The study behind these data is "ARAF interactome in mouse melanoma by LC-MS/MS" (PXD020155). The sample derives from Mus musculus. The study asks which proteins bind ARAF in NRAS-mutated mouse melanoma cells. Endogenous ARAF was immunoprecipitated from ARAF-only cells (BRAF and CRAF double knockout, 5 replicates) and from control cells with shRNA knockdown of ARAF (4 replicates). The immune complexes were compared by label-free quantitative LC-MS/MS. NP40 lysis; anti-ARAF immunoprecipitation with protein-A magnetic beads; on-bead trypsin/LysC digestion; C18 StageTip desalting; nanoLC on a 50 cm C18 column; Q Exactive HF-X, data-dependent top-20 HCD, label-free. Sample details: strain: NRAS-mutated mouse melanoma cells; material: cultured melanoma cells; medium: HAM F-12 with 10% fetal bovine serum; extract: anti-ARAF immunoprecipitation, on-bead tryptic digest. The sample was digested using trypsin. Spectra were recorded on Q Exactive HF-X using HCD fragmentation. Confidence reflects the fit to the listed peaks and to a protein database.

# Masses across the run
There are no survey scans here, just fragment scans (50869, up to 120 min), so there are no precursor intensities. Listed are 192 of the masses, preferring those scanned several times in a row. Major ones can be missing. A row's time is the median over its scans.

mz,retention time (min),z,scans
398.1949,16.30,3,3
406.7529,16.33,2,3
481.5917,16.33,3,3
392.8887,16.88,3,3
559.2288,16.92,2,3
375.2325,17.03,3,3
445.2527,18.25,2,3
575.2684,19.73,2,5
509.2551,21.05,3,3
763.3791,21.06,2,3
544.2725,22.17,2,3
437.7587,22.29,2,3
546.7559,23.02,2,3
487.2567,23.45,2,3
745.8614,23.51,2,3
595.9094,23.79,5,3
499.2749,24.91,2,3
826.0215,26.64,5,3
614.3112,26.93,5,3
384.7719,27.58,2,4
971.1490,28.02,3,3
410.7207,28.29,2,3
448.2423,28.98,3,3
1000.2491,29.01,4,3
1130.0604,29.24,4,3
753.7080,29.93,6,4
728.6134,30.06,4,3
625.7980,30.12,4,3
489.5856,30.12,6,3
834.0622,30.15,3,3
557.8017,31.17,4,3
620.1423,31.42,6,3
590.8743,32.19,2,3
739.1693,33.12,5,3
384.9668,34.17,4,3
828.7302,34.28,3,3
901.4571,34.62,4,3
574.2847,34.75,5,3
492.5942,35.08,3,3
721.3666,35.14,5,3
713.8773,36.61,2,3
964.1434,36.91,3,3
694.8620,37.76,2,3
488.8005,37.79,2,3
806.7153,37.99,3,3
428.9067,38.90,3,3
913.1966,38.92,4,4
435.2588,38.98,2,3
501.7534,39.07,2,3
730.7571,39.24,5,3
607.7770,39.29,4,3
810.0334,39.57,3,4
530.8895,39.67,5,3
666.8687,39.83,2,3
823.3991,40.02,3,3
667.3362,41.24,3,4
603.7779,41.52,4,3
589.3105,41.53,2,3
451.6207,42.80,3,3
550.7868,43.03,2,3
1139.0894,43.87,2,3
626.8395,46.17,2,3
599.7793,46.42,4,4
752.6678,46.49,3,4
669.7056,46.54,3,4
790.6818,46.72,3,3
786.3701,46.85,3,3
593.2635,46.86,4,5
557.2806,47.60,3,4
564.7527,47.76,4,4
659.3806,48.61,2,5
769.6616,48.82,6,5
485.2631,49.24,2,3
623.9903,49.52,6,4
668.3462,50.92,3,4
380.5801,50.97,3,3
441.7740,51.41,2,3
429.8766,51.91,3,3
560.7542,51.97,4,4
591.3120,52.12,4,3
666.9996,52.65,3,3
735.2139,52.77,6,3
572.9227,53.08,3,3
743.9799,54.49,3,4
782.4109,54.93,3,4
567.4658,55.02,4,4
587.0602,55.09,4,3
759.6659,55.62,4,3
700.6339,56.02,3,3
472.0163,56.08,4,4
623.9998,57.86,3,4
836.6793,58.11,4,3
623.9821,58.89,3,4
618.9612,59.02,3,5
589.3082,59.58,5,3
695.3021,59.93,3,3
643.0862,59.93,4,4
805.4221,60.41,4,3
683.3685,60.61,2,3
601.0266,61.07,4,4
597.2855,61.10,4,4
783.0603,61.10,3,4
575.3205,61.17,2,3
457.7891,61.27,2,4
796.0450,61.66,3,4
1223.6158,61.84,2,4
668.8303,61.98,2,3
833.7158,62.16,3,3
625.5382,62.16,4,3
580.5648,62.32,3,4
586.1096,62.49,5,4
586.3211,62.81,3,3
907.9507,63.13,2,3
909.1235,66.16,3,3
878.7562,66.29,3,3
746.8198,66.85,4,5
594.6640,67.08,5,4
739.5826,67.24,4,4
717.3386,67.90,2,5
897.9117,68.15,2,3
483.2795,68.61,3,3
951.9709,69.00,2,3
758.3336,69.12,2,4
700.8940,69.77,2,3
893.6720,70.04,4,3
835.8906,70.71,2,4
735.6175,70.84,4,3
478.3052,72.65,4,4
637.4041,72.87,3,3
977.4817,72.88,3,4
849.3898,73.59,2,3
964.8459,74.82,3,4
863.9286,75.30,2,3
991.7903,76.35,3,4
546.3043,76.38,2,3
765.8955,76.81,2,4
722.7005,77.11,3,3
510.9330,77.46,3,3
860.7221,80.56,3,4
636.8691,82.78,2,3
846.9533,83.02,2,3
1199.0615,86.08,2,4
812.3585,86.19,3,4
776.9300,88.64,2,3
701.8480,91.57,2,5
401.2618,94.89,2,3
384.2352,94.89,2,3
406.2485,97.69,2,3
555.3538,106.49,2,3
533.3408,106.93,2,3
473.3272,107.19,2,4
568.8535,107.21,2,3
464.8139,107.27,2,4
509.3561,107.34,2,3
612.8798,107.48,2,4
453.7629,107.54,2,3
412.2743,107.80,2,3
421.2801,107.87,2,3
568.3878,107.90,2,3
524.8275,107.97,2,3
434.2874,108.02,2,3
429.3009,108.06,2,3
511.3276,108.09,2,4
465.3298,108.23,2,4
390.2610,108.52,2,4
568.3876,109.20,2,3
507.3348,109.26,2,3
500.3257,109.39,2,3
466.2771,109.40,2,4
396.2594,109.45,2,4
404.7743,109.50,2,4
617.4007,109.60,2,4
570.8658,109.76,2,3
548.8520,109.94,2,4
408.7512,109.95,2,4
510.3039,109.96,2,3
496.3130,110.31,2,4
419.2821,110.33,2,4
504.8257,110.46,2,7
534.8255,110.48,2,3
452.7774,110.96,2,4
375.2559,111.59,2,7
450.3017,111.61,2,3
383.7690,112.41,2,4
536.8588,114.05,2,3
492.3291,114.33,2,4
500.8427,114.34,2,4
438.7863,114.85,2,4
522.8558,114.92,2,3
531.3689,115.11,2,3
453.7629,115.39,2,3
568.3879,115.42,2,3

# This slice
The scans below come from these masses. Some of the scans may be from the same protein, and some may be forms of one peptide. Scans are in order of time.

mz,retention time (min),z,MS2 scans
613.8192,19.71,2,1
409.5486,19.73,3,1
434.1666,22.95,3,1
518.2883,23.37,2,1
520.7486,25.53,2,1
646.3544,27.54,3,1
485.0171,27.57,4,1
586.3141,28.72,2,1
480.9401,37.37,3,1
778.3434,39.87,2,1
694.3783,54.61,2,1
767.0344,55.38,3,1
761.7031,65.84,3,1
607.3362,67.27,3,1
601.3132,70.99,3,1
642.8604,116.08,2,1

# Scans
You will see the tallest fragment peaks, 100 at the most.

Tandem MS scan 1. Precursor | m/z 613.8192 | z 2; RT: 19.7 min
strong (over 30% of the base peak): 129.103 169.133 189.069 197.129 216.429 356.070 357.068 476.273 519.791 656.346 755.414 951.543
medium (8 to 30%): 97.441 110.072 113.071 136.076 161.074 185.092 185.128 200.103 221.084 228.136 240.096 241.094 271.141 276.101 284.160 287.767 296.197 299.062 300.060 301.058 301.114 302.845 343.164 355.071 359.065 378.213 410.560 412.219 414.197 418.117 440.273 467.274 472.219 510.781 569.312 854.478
Labelled peaks:
- 440.27: y3
- 569.31: y4
- 656.35: y5
- 755.41: y6
- 378.21: y6++
- 854.48: y7
- 951.54: y8
- 476.27: y8++
- 519.79: y9++
- 189.07: b2
- 276.10: b3
- 472.22: b5
- 129.10: y1-H2O
- 467.27: y8-H2O++
- 510.78: y9-H2O++
- 161.07: a2
- 169.13: int(PV-CO)
- 185.09: int(SP)
- 197.13: int(PV)
- 284.16: int(SPV)
- 296.20: int(PVV)
- 110.07: imm(H)
Proposed sequence: GMSPVVSEHRK - 99%
Protein: Ataxin-2 (Atxn2, O70305)

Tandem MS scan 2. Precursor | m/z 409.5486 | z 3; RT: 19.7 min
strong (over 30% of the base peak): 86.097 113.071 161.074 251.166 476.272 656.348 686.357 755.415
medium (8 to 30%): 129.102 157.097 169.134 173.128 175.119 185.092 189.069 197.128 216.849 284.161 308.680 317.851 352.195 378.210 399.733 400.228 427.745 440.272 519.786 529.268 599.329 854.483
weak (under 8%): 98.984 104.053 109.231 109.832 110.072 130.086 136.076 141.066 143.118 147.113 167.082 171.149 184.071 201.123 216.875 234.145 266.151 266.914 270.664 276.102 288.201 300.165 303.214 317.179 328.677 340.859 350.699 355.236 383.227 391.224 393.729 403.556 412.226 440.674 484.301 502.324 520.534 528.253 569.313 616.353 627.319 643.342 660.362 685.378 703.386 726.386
The same neutral mass as scan 1, at another charge and at about the same time. Shared peaks include scan 1's y3, y4, y5, y6, y6++, y7, y8++ and y9++.
Labelled peaks:
- 147.11: y1
- 303.21: y2
- 440.27: y3
- 569.31: y4
- 656.35: y5
- 328.68: y5++
- 755.42: y6
- 378.21: y6++
- 854.48: y7
- 427.75: y7++
- 476.27: y8++
- 317.85: y8+++
- 519.79: y9++
- 189.07: b2
- 276.10: b3
- 129.10: y1-H2O
- 130.09: y1-NH3
- 161.07: a2
- 266.15: int(SPV-H2O)
- 284.16: int(SPV)
- 383.23: int(SPVV)
- 104.05: imm(M)
- 110.07: imm(H)
Proposed sequence: GMSPVVSEHRK - 99%
Protein: Ataxin-2 (Atxn2, O70305)

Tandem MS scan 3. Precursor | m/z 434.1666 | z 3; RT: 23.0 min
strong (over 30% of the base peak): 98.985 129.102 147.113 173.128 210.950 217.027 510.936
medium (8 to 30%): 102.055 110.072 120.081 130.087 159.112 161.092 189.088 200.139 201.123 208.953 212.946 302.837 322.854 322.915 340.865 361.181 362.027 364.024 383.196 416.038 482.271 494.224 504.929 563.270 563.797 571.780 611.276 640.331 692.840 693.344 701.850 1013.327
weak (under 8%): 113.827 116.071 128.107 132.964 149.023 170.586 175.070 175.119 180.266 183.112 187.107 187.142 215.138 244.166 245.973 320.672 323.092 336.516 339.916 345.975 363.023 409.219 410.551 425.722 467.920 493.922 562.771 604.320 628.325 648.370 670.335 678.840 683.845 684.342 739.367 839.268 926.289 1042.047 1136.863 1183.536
Labelled peaks: none made
Proposed sequence: unknown

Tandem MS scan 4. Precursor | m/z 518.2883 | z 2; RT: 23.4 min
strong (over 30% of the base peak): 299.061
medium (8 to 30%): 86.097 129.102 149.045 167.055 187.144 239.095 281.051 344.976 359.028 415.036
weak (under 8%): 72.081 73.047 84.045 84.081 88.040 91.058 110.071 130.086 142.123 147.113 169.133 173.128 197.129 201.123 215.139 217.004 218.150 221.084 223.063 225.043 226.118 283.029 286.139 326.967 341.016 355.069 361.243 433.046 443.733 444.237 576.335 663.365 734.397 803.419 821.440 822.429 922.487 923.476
Labelled peaks:
- 147.11: y1
- 361.24: y3
- 576.34: y5
- 663.37: y6
- 734.40: y7
- 821.44: y8
- 922.49: y9
- 215.14: b2
- 129.10: y1-H2O
- 130.09: y1-NH3
- 803.42: y8-H2O
- 197.13: b2-H2O
- 187.14: a2
- 84.05: imm(Q-NH3)
- 84.08: imm(K-NH3)
- 86.10: imm(L/I)
Proposed sequence: ITSASSQTLK - 90%
Protein: Mitochondrial tRNA methylthiotransferase CDK5RAP1 (Cdk5rap1, Q8BTW8)

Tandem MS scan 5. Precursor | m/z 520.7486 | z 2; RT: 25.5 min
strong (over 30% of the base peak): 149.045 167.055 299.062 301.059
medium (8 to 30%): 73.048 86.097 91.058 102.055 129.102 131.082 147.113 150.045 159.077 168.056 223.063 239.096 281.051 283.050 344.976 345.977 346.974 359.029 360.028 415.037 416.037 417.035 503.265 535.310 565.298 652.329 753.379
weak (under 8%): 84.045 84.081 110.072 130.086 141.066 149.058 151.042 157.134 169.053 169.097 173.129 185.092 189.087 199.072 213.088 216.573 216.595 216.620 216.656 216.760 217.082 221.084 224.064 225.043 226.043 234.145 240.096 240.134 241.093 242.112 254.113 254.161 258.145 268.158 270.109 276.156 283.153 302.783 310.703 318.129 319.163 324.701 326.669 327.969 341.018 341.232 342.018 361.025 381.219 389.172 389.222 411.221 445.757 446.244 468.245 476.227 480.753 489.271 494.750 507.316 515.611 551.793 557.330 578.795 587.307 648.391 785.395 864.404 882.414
Labelled peaks:
- 147.11: y1
- 234.15: y2
- 468.25: y4
- 565.30: y5
- 283.15: y5++
- 652.33: y6
- 326.67: y6++
- 753.38: y7
- 882.41: y8
- 159.08: b2
- 129.10: y1-H2O
- 130.09: y1-NH3
- 864.40: y8-H2O
- 476.23: y9-H2O++
- 141.07: b2-H2O
- 270.11: b3-H2O
- 131.08: a2
- 84.05: imm(E-H2O)
- 84.08: imm(K-NH3)
- 102.06: imm(E)
Proposed sequence: ASETSPSFSK - 90%
Protein: Ataxin-2 (Atxn2, O70305)
Further peaks fit a co-eluting peptide: AIRGHLENNPALEK/3 at m/z 521.29, with y2 276.16, b3 341.23, b5 535.31, y5 557.33, b6 648.39

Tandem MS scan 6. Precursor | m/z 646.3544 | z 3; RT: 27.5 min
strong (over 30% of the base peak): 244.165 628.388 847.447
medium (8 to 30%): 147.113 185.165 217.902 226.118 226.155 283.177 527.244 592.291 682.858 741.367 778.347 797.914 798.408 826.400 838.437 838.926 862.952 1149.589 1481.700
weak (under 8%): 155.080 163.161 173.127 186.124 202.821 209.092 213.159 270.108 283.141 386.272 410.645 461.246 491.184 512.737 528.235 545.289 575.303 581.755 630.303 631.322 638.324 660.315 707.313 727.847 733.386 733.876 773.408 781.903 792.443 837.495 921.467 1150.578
Labelled peaks:
- 147.11: y1
- 244.17: y2
- 862.95: y15++
- 213.16: b2
- 792.44: b7
- 921.47: b8
- 461.25: b8++
- 1149.59: b10
- 575.30: b10++
- 682.86: b12++
- 733.39: b13++
- 847.45: b15++
- 226.16: y2-H2O
- 838.44: b15-H2O++
- 838.93: b15-NH3++
- 185.17: a2
Proposed sequence: VLAQSRHELDSKTIDPK - 99%
Protein: RNA-binding protein Musashi homolog 1 (Msi1, Q61474)

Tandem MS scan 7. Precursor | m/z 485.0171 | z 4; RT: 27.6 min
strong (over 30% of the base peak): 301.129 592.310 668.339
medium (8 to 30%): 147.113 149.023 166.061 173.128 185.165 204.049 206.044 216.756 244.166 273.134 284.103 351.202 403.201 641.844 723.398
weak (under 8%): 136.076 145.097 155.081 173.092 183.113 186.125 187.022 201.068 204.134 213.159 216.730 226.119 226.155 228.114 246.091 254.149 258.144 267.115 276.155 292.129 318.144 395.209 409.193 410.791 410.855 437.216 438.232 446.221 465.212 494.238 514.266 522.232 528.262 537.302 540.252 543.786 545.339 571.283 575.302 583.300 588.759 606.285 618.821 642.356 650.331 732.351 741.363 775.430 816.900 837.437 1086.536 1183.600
Same neutral mass as scan 6, at another charge and at about the same time. Shared peaks include that scan's b2, b10++, y1 and y2.
Labelled peaks:
- 147.11: y1
- 244.17: y2
- 641.84: y11++
- 213.16: b2
- 575.30: b10++
- 618.82: b11++
- 226.16: y2-H2O
- 775.43: b7-NH3
- 185.17: a2
Proposed sequence: VLAQSRHELDSKTIDPK - 90%
Protein: RNA-binding protein Musashi homolog 1 (Msi1, Q61474)

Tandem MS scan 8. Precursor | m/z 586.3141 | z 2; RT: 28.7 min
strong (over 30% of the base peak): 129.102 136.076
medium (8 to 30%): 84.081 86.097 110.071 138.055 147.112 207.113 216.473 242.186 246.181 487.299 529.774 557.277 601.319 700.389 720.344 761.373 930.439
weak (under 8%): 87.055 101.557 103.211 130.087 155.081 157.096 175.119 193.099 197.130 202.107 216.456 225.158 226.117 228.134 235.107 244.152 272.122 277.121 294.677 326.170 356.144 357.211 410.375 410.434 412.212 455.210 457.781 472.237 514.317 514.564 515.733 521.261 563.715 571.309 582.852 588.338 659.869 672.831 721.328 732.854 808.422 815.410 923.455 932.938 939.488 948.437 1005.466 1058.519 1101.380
Labelled peaks:
- 147.11: y1
- 246.18: y2
- 601.32: y5
- 700.39: y6
- 815.41: y7
- 930.44: y8
- 1058.52: y9
- 529.77: y9++
- 242.19: b2
- 357.21: b3
- 472.24: b4
- 571.31: b5
- 129.10: y1-H2O
- 130.09: y1-NH3
- 521.26: y9-NH3++
- 225.16: b2-NH3
- 455.21: b4-NH3
- 326.17: b6-NH3++
- 356.14: int(PEE)
- 84.08: imm(K-NH3)
- 86.10: imm(L/I)
Proposed sequence: LKDDVPEEVK - 99%
Protein: Mitochondrial tRNA methylthiotransferase CDK5RAP1 (Cdk5rap1, Q8BTW8)

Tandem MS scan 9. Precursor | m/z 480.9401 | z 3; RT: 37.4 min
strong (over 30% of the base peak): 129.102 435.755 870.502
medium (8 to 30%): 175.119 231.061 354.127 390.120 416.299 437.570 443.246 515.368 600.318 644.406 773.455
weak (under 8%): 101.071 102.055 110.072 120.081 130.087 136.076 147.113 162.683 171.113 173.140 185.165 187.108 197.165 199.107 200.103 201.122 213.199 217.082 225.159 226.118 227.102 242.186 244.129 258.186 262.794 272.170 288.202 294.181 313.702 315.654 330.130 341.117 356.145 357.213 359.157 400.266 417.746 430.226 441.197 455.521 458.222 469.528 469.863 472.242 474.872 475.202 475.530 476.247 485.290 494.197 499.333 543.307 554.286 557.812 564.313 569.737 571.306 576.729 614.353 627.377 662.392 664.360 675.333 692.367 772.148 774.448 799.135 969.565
Against scan 8, the neutral mass is about 269.18 Da heavier. Recurring here: that scan's b2, b3, b4 and b5. Shifted by that mass, divided by the ion's charge: that scan's y1 to 416.30 (y3 here), y2 to 515.37 (y4 here), y5 to 870.50 (y7 here), y6 to 969.57 (y8 here), y9++ to 664.36 (y11++ here).
Labelled peaks:
- 175.12: y1
- 288.20: y2
- 416.30: y3
- 515.37: y4
- 258.19: y4++
- 644.41: y5
- 773.46: y6
- 870.50: y7
- 435.76: y7++
- 969.57: y8
- 485.29: y8++
- 600.32: y10++
- 664.36: y11++
- 443.25: y11+++
- 242.19: b2
- 357.21: b3
- 472.24: b4
- 571.31: b5
- 627.38: y5-NH3
- 313.70: y5-H2O++
- 225.16: b2-NH3
- 554.29: b5-NH3
- 199.11: int(PE-CO)
- 227.10: int(PE)
- 231.06: int(DD)
- 244.13: int(KD)
- 330.13: int(DDV)
- 356.15: int(PEE)
- 359.16: int(KDD)
- 441.20: int(DVPE)
- 458.22: int(KDDV)
- 102.06: imm(E)
Proposed sequence: LKDDVPEEVKLR - 99%
Protein: Mitochondrial tRNA methylthiotransferase CDK5RAP1 (Cdk5rap1, Q8BTW8)

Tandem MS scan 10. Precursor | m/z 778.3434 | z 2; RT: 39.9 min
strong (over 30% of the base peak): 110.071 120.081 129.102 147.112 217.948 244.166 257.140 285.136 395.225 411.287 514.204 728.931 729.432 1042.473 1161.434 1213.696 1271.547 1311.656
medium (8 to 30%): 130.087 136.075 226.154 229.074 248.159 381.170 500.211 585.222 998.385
Labelled peaks:
- 147.11: y1
- 248.16: y2
- 395.23: y3
- 1042.47: y9
- 1271.55: y11
- 285.14: b2
- 514.20: b4
- 998.39: b9
- 1161.43: b10
- 129.10: y1-H2O
- 130.09: y1-NH3
- 381.17: b3-H2O
- 257.14: a2
- 110.07: imm(H)
- 120.08: imm(F)
- 136.08: imm(Y)
Proposed sequence: HFNDPNSDAYFTK - 99%
Protein: PAN2-PAN3 deadenylation complex subunit Pan3 (Pan3, Q640Q5)

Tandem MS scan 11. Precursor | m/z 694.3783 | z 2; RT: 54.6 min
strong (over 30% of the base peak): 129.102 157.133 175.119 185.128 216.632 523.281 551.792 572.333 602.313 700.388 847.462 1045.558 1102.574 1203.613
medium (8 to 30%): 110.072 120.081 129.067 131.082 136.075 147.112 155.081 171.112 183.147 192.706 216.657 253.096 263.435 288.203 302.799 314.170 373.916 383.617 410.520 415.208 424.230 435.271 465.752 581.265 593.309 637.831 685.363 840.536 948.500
Labelled peaks:
- 175.12: y1
- 288.20: y2
- 435.27: y3
- 572.33: y4
- 700.39: y5
- 847.46: y6
- 424.23: y6++
- 948.50: y7
- 1045.56: y8
- 523.28: y8++
- 1102.57: y9
- 551.79: y9++
- 1203.61: y10
- 602.31: y10++
- 637.83: y11++
- 185.13: b2
- 465.75: y7-H2O++
- 593.31: y10-H2O++
- 157.13: a2
- 685.36: prec-H2O++
- 155.08: int(GP)
- 110.07: imm(H)
- 120.08: imm(F)
Proposed sequence: LATGPTFQHFLR - 99%
Protein: Mitochondrial tRNA methylthiotransferase CDK5RAP1 (Cdk5rap1, Q8BTW8)

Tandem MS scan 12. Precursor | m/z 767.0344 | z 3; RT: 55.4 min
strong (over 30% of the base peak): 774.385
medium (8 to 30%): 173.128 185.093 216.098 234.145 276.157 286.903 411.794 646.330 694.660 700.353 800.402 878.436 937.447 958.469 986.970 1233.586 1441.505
Labelled peaks:
- 234.15: y2
- 646.33: b5
- 774.39: b6
- 958.47: b8
- 1233.59: b11
- 185.09: int(PS)
Proposed sequence: NDFRLQPSSTSESM(+15.99)DQLLSK - 90%
Protein: Ataxin-2 (Atxn2, O70305)

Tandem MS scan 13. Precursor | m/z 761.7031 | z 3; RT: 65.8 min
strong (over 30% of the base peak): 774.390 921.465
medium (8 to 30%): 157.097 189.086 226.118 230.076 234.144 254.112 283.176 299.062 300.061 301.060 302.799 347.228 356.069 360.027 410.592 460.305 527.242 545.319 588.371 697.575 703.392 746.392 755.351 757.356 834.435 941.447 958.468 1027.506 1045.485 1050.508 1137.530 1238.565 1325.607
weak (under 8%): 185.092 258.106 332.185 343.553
Relative to scan 12, this peptide measures about 15.99 Da lighter. Shared peaks include scan 12's b6, b8 and y2.
Labelled peaks:
- 234.14: y2
- 347.23: y3
- 460.31: y4
- 588.37: y5
- 703.39: y6
- 834.44: y7
- 921.47: y8
- 1050.51: y9
- 1137.53: y10
- 1238.57: y11
- 1325.61: y12
- 755.35: y14++
- 1027.51: y18++
- 230.08: b2
- 774.39: b6
- 958.47: b8
- 1045.49: b9
- 757.36: b6-NH3
- 941.45: b8-NH3
- 746.39: a6
- 157.10: int(PS-CO)
- 185.09: int(PS)
- 189.09: int(ST)
- 226.12: int(QP)
- 545.32: int(FRLQ)
Proposed sequence: NDFRLQPSSTSESMDQLLSK - 99%
Protein: Ataxin-2 (Atxn2, O70305)

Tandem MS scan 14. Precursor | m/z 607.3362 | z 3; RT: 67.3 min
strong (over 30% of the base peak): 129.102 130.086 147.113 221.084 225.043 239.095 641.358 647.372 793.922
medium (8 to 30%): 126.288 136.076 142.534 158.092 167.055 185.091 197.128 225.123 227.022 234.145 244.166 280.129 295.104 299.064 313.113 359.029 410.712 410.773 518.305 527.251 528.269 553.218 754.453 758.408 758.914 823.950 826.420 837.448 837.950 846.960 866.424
Labelled peaks:
- 147.11: y1
- 234.15: y2
- 866.42: y7
- 528.27: b4
- 641.36: b5
- 754.45: b6
- 758.41: b12++
- 793.92: b13++
- 837.45: b14++
- 129.10: y1-H2O
- 130.09: y1-NH3
- 823.95: y14-NH3++
- 758.91: b12++ isotope
- 837.95: b14++ isotope
Proposed sequence: RLEELITVFREEASK - 99%
Protein: Mitochondrial tRNA methylthiotransferase CDK5RAP1 (Cdk5rap1, Q8BTW8)

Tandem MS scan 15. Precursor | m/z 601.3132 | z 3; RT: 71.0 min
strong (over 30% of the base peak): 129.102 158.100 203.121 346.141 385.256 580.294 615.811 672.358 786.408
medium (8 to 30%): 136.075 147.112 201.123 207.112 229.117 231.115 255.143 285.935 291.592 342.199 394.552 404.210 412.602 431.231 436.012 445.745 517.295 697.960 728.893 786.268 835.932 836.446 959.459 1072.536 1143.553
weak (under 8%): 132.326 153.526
Labelled peaks:
- 385.26: y3
- 445.75: y7++
- 580.29: y10++
- 615.81: y11++
- 672.36: y12++
- 728.89: y13++
- 786.41: y14++
- 835.93: y15++
- 231.12: b2
- 346.14: b3
- 255.14: y2-NH3
- 203.12: a2
- 201.12: int(DL-CO)
- 229.12: int(DL)
- 342.20: int(DLL)
- 136.08: imm(Y)
Proposed sequence: MVDLLAGPDAYRDLPR - 99%
Protein: Mitochondrial tRNA methylthiotransferase CDK5RAP1 (Cdk5rap1, Q8BTW8)

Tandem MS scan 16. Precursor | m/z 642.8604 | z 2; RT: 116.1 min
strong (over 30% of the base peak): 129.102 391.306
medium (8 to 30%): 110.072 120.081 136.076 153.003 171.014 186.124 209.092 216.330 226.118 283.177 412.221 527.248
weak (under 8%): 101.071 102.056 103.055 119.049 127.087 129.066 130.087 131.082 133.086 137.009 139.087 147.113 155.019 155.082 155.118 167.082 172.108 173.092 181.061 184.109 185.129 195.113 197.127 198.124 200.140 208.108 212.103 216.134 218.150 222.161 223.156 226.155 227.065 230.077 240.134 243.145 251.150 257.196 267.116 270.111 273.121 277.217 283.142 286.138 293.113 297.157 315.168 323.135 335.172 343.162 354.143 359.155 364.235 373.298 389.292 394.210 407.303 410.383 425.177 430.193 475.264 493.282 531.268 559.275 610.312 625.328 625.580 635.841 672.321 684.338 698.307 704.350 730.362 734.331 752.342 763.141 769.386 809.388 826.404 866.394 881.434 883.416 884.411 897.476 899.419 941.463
Labelled peaks:
- 147.11: y1
- 186.12: b2
- 283.18: b3
- 412.22: b4
- 769.39: b8
- 129.10: y1-H2O
- 130.09: y1-NH3
- 394.21: b4-H2O
- 101.07: imm(Q)
- 102.06: imm(E)
Proposed sequence: KGPEASAQRRGK - 90%
Protein: Nicastrin (Ncstn, Q6ZQF2)

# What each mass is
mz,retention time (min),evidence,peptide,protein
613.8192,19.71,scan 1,GMSPVVSEHRK,Atxn2
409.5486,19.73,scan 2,GMSPVVSEHRK,Atxn2
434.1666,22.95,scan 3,no label,-
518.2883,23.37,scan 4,ITSASSQTLK,Cdk5rap1
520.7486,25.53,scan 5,ASETSPSFSK,Atxn2
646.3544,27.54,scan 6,VLAQSRHELDSKTIDPK,Msi1
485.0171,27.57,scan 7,VLAQSRHELDSKTIDPK,Msi1
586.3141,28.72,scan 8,LKDDVPEEVK,Cdk5rap1
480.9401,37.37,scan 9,LKDDVPEEVKLR,Cdk5rap1
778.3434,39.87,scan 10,HFNDPNSDAYFTK,Pan3
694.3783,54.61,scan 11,LATGPTFQHFLR,Cdk5rap1
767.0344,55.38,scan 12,NDFRLQPSSTSESM(+15.99)DQLLSK,Atxn2
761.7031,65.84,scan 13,NDFRLQPSSTSESMDQLLSK,Atxn2
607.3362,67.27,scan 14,RLEELITVFREEASK,Cdk5rap1
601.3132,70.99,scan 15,MVDLLAGPDAYRDLPR,Cdk5rap1
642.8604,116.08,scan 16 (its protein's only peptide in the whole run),KGPEASAQRRGK,Ncstn (rests on one peptide)

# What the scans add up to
- Scans 1, 2, 5, 12 and 13: 3 peptides of Ataxin-2 (Atxn2, O70305). These scans cover residues 737-746, 751-761 and 771-790 of its 1285 residues.
- Scans 4, 8, 9, 11, 14 and 15: 6 peptides of Mitochondrial tRNA methylthiotransferase CDK5RAP1 (Cdk5rap1, Q8BTW8). These scans cover residues 57-68, 197-212, 471-497 and 561-570 of its 588 residues.